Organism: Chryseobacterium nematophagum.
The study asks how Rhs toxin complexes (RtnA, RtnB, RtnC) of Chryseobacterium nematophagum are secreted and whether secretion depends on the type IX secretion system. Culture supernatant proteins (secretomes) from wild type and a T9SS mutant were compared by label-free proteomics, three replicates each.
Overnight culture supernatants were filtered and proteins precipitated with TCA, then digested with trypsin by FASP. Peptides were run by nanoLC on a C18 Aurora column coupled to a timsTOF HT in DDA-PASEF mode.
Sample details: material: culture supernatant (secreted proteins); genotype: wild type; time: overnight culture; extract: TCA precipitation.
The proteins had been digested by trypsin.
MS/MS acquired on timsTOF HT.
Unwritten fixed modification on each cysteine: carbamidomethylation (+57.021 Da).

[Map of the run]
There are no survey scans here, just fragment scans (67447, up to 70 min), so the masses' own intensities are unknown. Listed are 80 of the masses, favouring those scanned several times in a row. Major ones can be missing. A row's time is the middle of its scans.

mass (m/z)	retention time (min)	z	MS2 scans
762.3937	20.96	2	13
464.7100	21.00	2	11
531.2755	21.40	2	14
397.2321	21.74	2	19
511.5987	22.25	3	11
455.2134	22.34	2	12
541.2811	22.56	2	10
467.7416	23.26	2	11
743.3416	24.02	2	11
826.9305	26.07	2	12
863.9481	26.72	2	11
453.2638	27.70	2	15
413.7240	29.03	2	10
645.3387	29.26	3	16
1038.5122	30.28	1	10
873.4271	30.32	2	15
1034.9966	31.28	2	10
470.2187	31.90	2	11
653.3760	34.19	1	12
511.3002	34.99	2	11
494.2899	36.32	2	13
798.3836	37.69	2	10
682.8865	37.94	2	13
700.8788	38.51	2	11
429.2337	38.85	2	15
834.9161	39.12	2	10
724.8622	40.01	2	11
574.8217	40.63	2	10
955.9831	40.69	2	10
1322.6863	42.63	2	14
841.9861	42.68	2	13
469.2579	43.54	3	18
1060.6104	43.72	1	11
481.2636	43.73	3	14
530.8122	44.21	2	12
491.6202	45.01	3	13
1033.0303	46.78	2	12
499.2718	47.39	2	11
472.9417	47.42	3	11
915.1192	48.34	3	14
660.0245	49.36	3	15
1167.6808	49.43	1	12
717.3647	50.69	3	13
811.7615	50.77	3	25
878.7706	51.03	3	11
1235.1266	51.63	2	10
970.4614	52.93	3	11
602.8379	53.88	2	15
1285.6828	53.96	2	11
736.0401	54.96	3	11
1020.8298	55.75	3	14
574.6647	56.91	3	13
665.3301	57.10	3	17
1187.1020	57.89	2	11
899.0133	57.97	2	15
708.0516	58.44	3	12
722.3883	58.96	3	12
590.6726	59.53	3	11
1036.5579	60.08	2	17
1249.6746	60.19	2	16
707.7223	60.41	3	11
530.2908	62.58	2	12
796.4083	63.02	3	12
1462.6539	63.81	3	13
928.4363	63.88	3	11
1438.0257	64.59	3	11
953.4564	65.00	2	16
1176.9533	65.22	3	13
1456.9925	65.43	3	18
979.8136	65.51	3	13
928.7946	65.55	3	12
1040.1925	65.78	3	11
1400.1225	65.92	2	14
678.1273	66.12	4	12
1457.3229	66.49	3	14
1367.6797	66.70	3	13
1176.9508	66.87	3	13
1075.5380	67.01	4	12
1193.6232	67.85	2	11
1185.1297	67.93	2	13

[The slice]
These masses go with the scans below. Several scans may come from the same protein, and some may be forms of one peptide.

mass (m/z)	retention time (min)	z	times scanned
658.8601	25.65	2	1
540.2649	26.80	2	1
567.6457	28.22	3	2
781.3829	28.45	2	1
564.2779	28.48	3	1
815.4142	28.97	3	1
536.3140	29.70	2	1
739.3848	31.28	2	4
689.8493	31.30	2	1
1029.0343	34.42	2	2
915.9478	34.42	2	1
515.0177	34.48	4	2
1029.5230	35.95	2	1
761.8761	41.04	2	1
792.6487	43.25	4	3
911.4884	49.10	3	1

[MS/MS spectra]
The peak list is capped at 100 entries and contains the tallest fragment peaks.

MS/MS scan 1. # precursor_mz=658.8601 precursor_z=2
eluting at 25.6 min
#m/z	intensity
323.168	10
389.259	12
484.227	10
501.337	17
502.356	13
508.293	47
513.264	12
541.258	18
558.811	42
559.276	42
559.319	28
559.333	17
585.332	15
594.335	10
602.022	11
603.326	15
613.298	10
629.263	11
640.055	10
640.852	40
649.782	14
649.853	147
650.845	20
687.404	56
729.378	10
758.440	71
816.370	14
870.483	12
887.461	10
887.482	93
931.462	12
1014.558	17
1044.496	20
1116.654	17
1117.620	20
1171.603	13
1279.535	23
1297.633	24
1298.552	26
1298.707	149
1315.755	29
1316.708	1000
Proposed peptide: Q(deam)ATKEAGEIAGLK
ID confidence: high, 98%
Marked peaks:
  501.34 y5
  687.40 y7
  758.44 y8
  887.48 y9
  508.29 y10 2+
  558.81 y11 2+
  594.34 y12 2+
  559.28 b5
  816.37 b8
  585.33 y12-H2O 2+
  541.26 b5-H2O
  649.85 precursor-H2O 2+
  1316.71 precursor

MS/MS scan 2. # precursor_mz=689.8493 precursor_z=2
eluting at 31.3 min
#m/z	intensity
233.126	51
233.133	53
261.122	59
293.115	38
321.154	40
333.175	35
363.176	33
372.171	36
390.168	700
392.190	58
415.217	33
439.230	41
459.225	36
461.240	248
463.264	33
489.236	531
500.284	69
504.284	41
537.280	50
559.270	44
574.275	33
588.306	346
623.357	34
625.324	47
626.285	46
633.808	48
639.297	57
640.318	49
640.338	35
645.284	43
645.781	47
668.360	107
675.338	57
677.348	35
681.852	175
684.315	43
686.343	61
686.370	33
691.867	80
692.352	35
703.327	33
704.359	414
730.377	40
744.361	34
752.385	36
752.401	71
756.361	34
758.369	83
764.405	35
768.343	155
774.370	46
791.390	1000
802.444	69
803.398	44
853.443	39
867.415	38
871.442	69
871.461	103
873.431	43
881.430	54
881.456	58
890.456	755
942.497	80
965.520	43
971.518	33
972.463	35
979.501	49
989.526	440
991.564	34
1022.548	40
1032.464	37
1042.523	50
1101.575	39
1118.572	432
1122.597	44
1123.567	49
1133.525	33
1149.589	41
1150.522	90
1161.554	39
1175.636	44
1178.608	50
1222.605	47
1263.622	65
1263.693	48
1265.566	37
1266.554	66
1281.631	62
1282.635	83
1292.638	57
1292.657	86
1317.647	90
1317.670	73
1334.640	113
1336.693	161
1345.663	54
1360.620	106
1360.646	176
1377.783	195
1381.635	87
Proposed peptide: PYEVVSGANDTVK
ID confidence: high, 99%
Marked peaks:
  704.36 y7
  791.39 y8
  890.46 y9
  989.53 y10
  1118.57 y11
  1281.63 y12
  261.12 b2
  390.17 b3
  489.24 b4
  588.31 b5
  675.34 b6
  803.40 b8
  1032.46 b10
  1133.53 b11
  559.27 y5-NH3
  686.34 y7-H2O
  774.37 y8-NH3
  873.43 y9-NH3
  971.52 y10-H2O
  1263.62 y12-H2O
  233.13 a2
  461.24 a4
  293.12 int YE
  415.22 int EVVS
  1282.64 y12 M+1

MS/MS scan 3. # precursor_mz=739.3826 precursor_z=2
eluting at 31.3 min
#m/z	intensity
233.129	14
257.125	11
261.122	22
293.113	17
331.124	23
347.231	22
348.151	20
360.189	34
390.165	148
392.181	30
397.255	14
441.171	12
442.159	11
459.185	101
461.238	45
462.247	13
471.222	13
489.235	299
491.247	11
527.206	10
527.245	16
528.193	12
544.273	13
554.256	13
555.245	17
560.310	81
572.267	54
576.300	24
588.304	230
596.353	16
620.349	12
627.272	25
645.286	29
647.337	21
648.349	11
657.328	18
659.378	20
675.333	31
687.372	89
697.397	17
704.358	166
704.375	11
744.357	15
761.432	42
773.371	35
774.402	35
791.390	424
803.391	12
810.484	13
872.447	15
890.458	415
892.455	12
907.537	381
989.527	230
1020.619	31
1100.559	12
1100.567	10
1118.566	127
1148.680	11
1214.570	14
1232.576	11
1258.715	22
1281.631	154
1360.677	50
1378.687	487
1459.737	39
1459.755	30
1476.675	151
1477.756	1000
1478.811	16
Relative to scan 2, the neutral mass is about 99.07 Da heavier. Shared peaks include scan 2's y7, y8, y9, y10, y11 and y12. Moved by the same mass: that scan's b2 to 360.19 (b3 here), b3 to 489.24 (b4 here), b4 to 588.30 (b5 here), b5 to 687.37 (b6 here), b6 to 774.40 (b7 here).
Proposed peptide: VPYEVVSGANDTVK
ID confidence: high, 99%
Marked peaks:
  347.23 y3
  576.30 y5
  647.34 y6
  704.36 y7
  791.39 y8
  890.46 y9
  989.53 y10
  1118.57 y11
  1281.63 y12
  1378.69 y13
  360.19 b3
  489.24 b4
  588.30 b5
  687.37 b6
  774.40 b7
  1232.58 b12
  872.45 y9-H2O
  1100.56 y11-H2O
  1360.68 y13-H2O
  471.22 b4-H2O
  1214.57 b12-H2O
  461.24 a4
  560.31 a5
  659.38 a6
  1477.76 precursor
  233.13 int PY-CO
  261.12 int PY
  293.11 int YE
  331.12 int NDT
  390.17 int PYE
  392.18 int YEV
  491.25 int YEVV
  675.33 int PYEVVS

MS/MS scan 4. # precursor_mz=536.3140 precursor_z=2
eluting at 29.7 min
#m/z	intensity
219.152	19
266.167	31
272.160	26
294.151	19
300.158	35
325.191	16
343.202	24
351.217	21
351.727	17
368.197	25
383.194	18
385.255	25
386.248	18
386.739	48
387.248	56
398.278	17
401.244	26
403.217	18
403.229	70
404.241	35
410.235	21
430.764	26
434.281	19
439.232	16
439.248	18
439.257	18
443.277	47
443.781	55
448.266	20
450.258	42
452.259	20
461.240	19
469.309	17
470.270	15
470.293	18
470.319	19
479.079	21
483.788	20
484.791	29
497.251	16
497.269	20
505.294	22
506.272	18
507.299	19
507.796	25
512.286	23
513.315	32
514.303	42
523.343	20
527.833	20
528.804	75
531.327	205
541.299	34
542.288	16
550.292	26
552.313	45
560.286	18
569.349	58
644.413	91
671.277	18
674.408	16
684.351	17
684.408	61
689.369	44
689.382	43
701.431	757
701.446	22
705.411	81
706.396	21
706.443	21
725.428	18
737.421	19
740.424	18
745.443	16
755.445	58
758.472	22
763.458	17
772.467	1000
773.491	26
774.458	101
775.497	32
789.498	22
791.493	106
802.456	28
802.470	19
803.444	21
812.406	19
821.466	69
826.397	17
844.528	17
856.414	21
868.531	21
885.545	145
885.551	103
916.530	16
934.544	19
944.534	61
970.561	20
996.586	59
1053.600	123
Proposed peptide: GEIAGLKVER
ID confidence: high, 99%
Marked peaks:
  403.23 y3
  531.33 y4
  644.41 y5
  701.43 y6
  351.22 y6 2+
  772.47 y7
  386.74 y7 2+
  885.55 y8
  443.28 y8 2+
  507.80 y9 2+
  300.16 b3
  541.30 b6
  513.32 y4-H2O
  514.30 y4-NH3
  684.41 y6-NH3
  755.45 y7-NH3
  868.53 y8-NH3
  434.28 y8-H2O 2+
  996.59 y9-H2O
  272.16 a3
  398.28 int GLKV

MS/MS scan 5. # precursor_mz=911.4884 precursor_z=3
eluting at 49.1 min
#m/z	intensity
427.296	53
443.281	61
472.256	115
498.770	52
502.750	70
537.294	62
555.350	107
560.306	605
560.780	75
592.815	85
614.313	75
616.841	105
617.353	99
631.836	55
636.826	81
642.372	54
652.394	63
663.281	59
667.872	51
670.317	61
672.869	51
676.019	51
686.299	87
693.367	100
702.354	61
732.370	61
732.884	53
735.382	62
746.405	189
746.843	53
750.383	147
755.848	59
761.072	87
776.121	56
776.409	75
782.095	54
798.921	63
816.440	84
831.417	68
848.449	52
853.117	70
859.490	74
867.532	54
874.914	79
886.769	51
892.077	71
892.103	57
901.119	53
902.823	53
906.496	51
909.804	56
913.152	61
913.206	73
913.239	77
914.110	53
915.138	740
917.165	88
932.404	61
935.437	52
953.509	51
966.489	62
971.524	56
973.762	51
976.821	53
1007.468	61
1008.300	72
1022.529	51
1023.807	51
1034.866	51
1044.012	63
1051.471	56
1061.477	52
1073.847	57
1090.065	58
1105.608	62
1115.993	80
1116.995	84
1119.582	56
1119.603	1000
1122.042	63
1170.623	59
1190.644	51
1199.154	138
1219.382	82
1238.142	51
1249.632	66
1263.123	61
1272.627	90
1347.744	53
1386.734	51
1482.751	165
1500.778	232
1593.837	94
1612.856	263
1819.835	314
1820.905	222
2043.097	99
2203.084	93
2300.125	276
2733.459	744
Proposed peptide: AKIELSSSPQ(deam)TEINLPYITATATGPK isolated at M+1
ID confidence: fairly high, 90%
Marked peaks:
  746.41 y8
  859.49 y9
  1119.60 y11
  560.31 y11 2+
  616.84 y12 2+
  555.35 b5
  642.37 b6
  816.44 b8
  1272.63 b12
  636.83 b12 2+
  693.37 b13 2+
  750.38 b14 2+
  1612.86 b15
  1482.75 b14-NH3

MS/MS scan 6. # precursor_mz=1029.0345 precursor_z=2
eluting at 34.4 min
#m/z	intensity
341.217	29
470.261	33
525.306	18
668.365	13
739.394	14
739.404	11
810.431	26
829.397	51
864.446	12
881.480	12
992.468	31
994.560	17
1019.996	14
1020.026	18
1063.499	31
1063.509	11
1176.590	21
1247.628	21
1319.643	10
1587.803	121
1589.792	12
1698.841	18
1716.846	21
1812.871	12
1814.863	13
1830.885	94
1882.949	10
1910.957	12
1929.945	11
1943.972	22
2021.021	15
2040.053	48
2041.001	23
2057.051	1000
Proposed peptide: IINEPTAAALAYGMDKNHK
ID confidence: high, 99%
Marked peaks:
  829.40 y7
  992.47 y8
  1063.50 y9
  1176.59 y10
  1247.63 y11
  1587.80 y15
  1716.85 y16
  1830.89 y17
  1943.97 y18
  341.22 b3
  470.26 b4
  668.37 b6
  739.39 b7
  810.43 b8
  881.48 b9
  994.56 b10
  1910.96 b18
  1698.84 y16-H2O
  1812.87 y17-H2O
  864.45 b9-NH3
  1882.95 a18
  1020.03 precursor-H2O 2+
  2057.05 precursor
  525.31 int PTAAAL

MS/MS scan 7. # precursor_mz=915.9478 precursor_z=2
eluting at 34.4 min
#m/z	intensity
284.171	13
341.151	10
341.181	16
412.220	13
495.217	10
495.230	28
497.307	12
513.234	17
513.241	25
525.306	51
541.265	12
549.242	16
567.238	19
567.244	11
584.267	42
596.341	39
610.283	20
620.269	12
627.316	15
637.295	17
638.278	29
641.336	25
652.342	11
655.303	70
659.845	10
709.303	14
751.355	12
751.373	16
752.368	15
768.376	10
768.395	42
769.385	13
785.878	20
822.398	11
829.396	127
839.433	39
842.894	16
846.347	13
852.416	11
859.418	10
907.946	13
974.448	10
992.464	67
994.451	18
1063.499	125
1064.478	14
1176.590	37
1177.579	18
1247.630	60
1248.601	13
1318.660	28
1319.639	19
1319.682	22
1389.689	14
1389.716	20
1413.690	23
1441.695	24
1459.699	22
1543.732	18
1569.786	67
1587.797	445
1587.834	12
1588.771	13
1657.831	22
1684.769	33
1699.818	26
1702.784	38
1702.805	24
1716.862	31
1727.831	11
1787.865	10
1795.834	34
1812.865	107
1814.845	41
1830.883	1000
Against scan 6, the neutral mass is about 226.17 Da lighter. The peaks in common include scan 6's y7, y8, y9, y10, y11, y15 and y16. Moved by the same mass: scan 6's b7 to 513.23 (b5 here), b8 to 584.27 (b6 here), b9 to 655.30 (b7 here), b10 to 768.40 (b8 here), b18 to 1684.77 (b16 here).
Proposed peptide: NEPTAAALAYGMDKNHK
ID confidence: high, 98%
Marked peaks:
  284.17 y2
  641.34 y5
  829.40 y7
  992.46 y8
  1063.50 y9
  1176.59 y10
  1247.63 y11
  1318.66 y12
  659.85 y12 2+
  1389.69 y13
  1587.80 y15
  1716.86 y16
  341.15 b3
  513.23 b5
  584.27 b6
  655.30 b7
  768.40 b8
  839.43 b9
  1684.77 b16
  842.89 b16 2+
  974.45 y8-H2O
  1569.79 y15-H2O
  785.88 y15-NH3 2+
  1699.82 y16-NH3
  495.22 b5-H2O
  567.24 b6-NH3
  637.30 b7-H2O
  638.28 b7-NH3
  751.36 b8-NH3
  822.40 b9-NH3
  1830.88 precursor
  341.18 int PTAA
  412.22 int PTAAA
  495.23 int DKNH
  525.31 int PTAAAL

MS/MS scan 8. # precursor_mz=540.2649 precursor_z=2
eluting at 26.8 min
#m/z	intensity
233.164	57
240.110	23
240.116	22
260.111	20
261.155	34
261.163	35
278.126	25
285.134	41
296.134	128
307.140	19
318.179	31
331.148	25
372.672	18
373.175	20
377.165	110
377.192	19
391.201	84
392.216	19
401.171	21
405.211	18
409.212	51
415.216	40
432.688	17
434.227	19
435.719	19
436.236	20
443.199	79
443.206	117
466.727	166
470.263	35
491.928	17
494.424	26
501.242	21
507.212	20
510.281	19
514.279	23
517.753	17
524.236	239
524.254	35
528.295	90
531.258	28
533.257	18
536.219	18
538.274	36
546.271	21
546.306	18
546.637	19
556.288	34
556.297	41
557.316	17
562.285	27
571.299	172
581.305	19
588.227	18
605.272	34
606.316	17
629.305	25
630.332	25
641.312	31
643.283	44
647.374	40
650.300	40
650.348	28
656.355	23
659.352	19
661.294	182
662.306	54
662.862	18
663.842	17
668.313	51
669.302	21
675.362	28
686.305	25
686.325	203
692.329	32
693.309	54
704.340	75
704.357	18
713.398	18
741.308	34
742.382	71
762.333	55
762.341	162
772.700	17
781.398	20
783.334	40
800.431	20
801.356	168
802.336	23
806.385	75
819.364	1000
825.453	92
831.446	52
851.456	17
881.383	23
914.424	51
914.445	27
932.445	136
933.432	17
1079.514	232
Proposed peptide: FIGTHFKDD
ID confidence: high, 99%
Marked peaks:
  377.17 y3
  524.24 y4
  661.29 y5
  331.15 y5 2+
  762.34 y6
  819.36 y7
  932.45 y8
  466.73 y8 2+
  261.16 b2
  318.18 b3
  556.29 b5
  831.45 b7
  507.21 y4-NH3
  643.28 y5-H2O
  372.67 y6-H2O 2+
  801.36 y7-H2O
  802.34 y7-NH3
  914.45 y8-H2O
  538.27 b5-H2O
  233.16 a2
  528.30 a5
  531.26 precursor-H2O 2+
  1079.51 precursor
  278.13 int GTH-H2O
  285.13 int HF
  296.13 int GTH
  391.20 int FKD
  443.21 int GTHF
  514.28 int THFK

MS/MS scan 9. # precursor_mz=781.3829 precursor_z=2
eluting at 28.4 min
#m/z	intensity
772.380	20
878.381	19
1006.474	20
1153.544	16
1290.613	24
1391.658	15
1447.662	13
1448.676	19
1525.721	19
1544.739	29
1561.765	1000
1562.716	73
Proposed peptide: IGTHFKDDGSEISR
ID confidence: fairly high, 90%
Marked peaks:
  878.38 y8
  1006.47 y9
  1153.54 y10
  1290.61 y11
  1391.66 y12
  1448.68 y13
  772.38 precursor-H2O 2+
  1561.77 precursor

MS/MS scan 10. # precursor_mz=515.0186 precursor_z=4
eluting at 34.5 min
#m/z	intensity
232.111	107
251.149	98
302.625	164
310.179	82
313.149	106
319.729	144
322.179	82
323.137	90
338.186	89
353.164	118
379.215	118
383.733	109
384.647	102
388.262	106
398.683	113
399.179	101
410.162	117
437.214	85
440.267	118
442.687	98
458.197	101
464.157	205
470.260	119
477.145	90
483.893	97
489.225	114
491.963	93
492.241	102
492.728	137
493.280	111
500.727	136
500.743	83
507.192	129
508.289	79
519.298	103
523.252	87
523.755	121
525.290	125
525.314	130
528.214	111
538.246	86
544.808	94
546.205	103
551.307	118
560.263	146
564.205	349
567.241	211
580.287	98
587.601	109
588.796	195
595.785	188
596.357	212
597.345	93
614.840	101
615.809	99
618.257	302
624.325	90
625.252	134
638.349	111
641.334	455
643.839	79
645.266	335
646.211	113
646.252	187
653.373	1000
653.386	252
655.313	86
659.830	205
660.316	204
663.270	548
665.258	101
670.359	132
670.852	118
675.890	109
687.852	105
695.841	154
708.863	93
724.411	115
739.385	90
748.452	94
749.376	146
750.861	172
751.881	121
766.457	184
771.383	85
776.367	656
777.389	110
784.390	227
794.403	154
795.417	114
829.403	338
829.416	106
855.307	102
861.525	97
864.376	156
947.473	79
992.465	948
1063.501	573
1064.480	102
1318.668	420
The same neutral mass as scan 6, at another charge and at about the same time. The peaks in common include that scan's b4, b7, y7, y8 and y9.
Proposed peptide: IINEPTAAALAYGMDKNHK
ID confidence: fairly high, 90%
Marked peaks:
  641.33 y5
  829.40 y7
  992.47 y8
  1063.50 y9
  588.80 y10 2+
  624.33 y11 2+
  1318.67 y12
  659.83 y12 2+
  794.40 y15 2+
  470.26 b4
  739.39 b7
  523.25 y9-H2O 2+
  580.29 y10-NH3 2+
  615.81 y11-NH3 2+
  947.47 b18-NH3 2+

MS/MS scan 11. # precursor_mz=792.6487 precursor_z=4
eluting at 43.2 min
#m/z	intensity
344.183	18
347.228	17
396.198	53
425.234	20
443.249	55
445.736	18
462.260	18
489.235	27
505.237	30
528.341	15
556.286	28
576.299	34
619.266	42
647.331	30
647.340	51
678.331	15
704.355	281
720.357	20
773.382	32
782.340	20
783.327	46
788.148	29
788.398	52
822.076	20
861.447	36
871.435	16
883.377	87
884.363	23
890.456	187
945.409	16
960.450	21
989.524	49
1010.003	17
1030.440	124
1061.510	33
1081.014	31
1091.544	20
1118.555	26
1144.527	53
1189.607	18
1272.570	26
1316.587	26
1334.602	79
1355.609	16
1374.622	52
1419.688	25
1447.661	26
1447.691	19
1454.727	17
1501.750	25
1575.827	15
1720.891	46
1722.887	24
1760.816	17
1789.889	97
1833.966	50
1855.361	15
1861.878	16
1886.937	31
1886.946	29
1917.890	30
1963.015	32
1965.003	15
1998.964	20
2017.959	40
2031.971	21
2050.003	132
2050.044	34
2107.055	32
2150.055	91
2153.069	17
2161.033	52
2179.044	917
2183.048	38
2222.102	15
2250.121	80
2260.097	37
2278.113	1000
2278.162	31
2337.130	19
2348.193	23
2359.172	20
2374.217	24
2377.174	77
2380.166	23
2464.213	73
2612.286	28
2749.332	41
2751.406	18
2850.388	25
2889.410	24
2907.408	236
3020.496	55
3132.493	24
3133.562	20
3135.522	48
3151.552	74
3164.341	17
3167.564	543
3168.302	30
Against scan 3, the neutral mass is about 1689.82 Da heavier. Recurring here: that scan's y3, y5, y6, y7, y9 and y10. Shifted by that mass: that scan's b3 to 2050.00 (b18 here), b4 to 2179.04 (b19 here), b5 to 2278.11 (b20 here), b6 to 2377.17 (b21 here), b7 to 2464.21 (b22 here).
Proposed peptide: FIGTHFKDDGSEISRVPYEVVSGANDTVK
ID confidence: high, 99%
Marked peaks:
  347.23 y3
  462.26 y4
  576.30 y5
  647.34 y6
  704.36 y7
  396.20 y8 2+
  890.46 y9
  445.74 y9 2+
  989.52 y10
  1720.89 y16
  1833.97 y17
  1963.02 y18
  2050.04 y19
  2107.06 y20
  2222.10 y21
  2337.13 y22
  2612.29 y24
  871.44 y24 3+
  2749.33 y25
  2850.39 y26
  2907.41 y27
  3020.50 y28
  556.29 b5
  1061.51 b9
  1334.60 b12
  1447.69 b13
  1789.89 b16
  1886.94 b17
  2050.00 b18
  2179.04 b19
  2278.11 b20
  2377.17 b21
  2464.21 b22
  822.08 b22 3+
  773.38 y8-H2O
  2889.41 y27-H2O
  1501.75 y28-H2O 2+
  1316.59 b12-H2O
  2031.97 b18-H2O
  2161.03 b19-H2O
  1081.01 b19-H2O 2+
  2260.10 b20-H2O
  2359.17 b21-H2O
  1419.69 a13
  2250.12 a20
  788.15 precursor-H2O 4+
  788.40 precursor-NH3 4+
  3167.56 precursor
  489.24 int VPYE

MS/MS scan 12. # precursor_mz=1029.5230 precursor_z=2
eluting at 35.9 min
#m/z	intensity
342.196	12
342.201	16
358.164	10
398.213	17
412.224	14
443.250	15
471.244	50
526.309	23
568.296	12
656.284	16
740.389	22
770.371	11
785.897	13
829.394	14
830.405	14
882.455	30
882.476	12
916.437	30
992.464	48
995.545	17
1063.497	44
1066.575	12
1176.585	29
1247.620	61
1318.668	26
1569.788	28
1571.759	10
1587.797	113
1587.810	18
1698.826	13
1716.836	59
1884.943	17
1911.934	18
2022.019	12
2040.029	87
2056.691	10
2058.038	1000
Compared with scan 6, this peptide measures about 0.98 Da heavier. Recurring here: that scan's y7, y8, y9, y10, y11, y15 and y16. Moved by the same mass: that scan's b3 to 342.20, b4 to 471.24, b9 to 882.46, b10 to 995.55, b18 to 1911.93.
Proposed peptide: IIN(deam)EPTAAALAYGMDKNHK
ID confidence: high, 99%
Marked peaks:
  398.21 y3
  526.31 y4
  829.39 y7
  992.46 y8
  1063.50 y9
  1176.59 y10
  1247.62 y11
  1318.67 y12
  1587.80 y15
  1716.84 y16
  916.44 y17 2+
  342.20 b3
  471.24 b4
  568.30 b5
  740.39 b7
  882.46 b9
  995.55 b10
  1066.58 b11
  1911.93 b18
  1569.79 y15-H2O
  785.90 y15-NH3 2+
  1698.83 y16-H2O
  443.25 a4
  2058.04 precursor

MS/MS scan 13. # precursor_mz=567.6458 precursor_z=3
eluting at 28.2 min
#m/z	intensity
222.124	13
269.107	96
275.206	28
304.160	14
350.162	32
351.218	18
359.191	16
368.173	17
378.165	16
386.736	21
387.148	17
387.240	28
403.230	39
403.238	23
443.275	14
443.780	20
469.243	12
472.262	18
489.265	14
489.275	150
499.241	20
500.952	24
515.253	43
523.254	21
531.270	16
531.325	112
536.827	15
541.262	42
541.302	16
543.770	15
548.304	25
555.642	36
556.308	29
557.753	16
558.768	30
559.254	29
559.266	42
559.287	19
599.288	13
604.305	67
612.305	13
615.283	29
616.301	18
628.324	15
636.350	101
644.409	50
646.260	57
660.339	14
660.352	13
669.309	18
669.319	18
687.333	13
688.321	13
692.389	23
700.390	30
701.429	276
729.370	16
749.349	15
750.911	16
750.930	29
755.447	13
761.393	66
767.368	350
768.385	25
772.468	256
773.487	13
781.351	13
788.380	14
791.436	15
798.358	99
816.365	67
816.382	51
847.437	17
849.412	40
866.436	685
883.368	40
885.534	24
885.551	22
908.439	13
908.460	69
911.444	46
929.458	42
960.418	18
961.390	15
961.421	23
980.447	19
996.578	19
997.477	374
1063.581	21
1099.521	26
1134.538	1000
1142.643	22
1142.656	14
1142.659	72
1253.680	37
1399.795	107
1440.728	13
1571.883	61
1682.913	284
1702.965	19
Relative to scan 1, the neutral mass is about 384.21 Da heavier. Shared peaks include that scan's b5 and b8. Shifted by that mass, divided by the ion's charge: scan 1's y5 to 885.55 (y8 here), y8 to 1142.66 (y11 here), y10 2+ to 700.39 (y13 2+ here), y11 2+ to 750.93 (y14 2+ here).
Proposed peptide: Q(deam)ATKEAGEIAGLKVER
ID confidence: high, 99%
Marked peaks:
  304.16 y2
  403.23 y3
  531.33 y4
  644.41 y5
  701.43 y6
  351.22 y6 2+
  772.47 y7
  386.74 y7 2+
  885.55 y8
  443.28 y8 2+
  1142.66 y11
  636.35 y12 2+
  1399.80 y13
  700.39 y13 2+
  750.93 y14 2+
  500.95 y14 3+
  1571.88 y15
  559.27 b5
  687.33 b7
  816.37 b8
  929.46 b9
  755.45 y7-NH3
  996.58 y9-H2O
  1253.68 y12-H2O
  541.26 b5-H2O
  612.31 b6-H2O
  669.32 b7-H2O
  798.36 b8-H2O
  911.44 b9-H2O
  788.38 a8
  359.19 int TKE
  387.15 int EAGE

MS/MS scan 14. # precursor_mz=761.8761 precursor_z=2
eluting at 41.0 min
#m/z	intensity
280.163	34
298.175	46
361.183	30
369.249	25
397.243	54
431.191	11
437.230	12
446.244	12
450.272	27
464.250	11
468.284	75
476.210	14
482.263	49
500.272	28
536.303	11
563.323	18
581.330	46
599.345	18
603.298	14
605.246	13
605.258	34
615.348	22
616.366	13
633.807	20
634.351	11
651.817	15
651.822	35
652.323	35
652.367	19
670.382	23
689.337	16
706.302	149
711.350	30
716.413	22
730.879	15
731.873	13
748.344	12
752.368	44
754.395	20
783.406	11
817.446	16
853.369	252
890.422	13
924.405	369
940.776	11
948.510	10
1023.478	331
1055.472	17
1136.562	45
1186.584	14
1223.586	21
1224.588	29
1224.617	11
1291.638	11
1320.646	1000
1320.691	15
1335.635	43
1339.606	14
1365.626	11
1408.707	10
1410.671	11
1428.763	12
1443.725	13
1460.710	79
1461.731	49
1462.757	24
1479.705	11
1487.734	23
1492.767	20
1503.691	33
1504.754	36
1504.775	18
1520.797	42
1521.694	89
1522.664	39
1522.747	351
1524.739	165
Proposed peptide: TTPSIVAFTEDGER
ID confidence: high, 99%
Marked peaks:
  361.18 y3
  476.21 y4
  605.26 y5
  706.30 y6
  853.37 y7
  924.41 y8
  1023.48 y9
  1136.56 y10
  1223.59 y11
  1320.65 y12
  711.35 y13 2+
  500.27 b5
  599.35 b6
  670.38 b7
  817.45 b8
  603.30 y11-H2O 2+
  651.82 y12-H2O 2+
  482.26 b5-H2O
  581.33 b6-H2O
  652.37 b7-H2O
  1522.75 precursor
  298.18 int PSI
  397.24 int PSIV
  468.28 int PSIVA
  615.35 int PSIVAF
  652.32 y12-H2O 2+ M+1
  1224.59 y11 M+1

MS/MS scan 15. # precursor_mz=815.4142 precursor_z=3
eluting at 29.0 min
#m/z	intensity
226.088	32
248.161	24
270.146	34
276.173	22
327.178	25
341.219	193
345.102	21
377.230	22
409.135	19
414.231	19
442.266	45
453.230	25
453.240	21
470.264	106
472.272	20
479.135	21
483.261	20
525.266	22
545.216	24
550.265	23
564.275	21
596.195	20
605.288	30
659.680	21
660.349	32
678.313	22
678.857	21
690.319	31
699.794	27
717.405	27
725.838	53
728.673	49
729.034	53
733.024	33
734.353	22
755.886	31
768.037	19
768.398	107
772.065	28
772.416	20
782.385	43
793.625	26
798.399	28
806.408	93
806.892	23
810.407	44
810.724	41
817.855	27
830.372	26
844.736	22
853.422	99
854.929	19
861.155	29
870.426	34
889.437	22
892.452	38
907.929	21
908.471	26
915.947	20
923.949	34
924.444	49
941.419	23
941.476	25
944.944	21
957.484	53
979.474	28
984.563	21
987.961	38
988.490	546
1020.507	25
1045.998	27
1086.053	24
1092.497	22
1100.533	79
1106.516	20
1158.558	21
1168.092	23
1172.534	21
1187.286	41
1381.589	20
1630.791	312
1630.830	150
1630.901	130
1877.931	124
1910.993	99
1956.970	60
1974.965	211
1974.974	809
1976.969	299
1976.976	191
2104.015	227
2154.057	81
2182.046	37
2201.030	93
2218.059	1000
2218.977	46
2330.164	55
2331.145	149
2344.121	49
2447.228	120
Against scan 6, this peptide measures about 387.17 Da heavier. Recurring here: scan 6's b3 and b4. Shifted by that mass: scan 6's y15 to 1974.97 (y18 here), y16 to 2104.02 (y19 here), y17 to 2218.06 (y20 here), y18 to 2331.15 (y21 here).
Proposed peptide: IINEPTAAALAYGM(ox)DKNHKDQK
ID confidence: fairly high, 90%
Marked peaks:
  690.32 y11 2+
  725.84 y12 2+
  782.39 y13 2+
  853.42 y15 2+
  1877.93 y17
  1974.97 y18
  2104.02 y19
  2218.06 y20
  2331.15 y21
  341.22 b3
  470.26 b4
  1956.97 y18-H2O
  979.47 y18-NH3 2+
  2154.06 y20-CH4SO
  2201.03 y20-NH3
  1100.53 y20-H2O 2+
  453.23 b4-NH3
  442.27 a4
  270.15 int PTA

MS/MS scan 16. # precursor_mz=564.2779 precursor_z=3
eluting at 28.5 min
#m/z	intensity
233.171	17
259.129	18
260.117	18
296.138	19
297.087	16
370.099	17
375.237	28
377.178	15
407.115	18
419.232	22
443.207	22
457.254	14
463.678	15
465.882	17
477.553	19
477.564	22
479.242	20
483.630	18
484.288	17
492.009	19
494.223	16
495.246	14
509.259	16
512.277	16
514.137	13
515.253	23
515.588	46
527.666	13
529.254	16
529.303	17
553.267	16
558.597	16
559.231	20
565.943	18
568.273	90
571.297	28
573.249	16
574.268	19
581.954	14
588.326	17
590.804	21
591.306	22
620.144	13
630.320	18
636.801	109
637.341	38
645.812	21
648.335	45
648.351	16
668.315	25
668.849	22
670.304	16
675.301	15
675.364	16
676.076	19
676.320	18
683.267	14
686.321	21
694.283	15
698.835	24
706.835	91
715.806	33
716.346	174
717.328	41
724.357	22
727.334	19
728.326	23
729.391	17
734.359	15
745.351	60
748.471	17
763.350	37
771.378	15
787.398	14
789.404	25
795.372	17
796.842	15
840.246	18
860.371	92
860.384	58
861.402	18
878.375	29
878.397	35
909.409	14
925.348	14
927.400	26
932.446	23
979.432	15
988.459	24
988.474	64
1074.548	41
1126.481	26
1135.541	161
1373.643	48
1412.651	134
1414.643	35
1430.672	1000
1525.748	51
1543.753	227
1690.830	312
Proposed peptide: no reliable match

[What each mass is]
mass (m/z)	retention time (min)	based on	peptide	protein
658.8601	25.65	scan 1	Q(deam)ATKEAGEIAGLK	dnaK
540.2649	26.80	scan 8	FIGTHFKDD	dnaK
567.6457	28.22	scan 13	Q(deam)ATKEAGEIAGLKVER	dnaK
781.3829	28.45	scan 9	IGTHFKDDGSEISR	dnaK
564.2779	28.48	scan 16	no label	-
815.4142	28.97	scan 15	IINEPTAAALAYGM(ox)DKNHKDQK	dnaK
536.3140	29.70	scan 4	GEIAGLKVER	dnaK
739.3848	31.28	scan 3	VPYEVVSGANDTVK	dnaK
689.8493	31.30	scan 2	PYEVVSGANDTVK	dnaK
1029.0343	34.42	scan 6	IINEPTAAALAYGMDKNHK	dnaK
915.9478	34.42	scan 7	NEPTAAALAYGMDKNHK	dnaK
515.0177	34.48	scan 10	IINEPTAAALAYGMDKNHK	dnaK
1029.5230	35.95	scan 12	IIN(deam)EPTAAALAYGMDKNHK	dnaK
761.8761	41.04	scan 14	TTPSIVAFTEDGER	dnaK
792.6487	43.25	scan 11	FIGTHFKDDGSEISRVPYEVVSGANDTVK	dnaK
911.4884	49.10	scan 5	AKIELSSSPQ(deam)TEINLPYITATATGPK isolated at M+1	dnaK

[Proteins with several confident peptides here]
- Scans 1, 2, 3, 4, 5, 6, 7, 8, 9, 10, 11, 12, 13, 14 and 15: 13 peptides of Chaperone protein DnaK (dnaK, A0A3M7LBM4). These scans cover residues 35-48, 72-100, 150-187 and 263-288 of its 630 residues.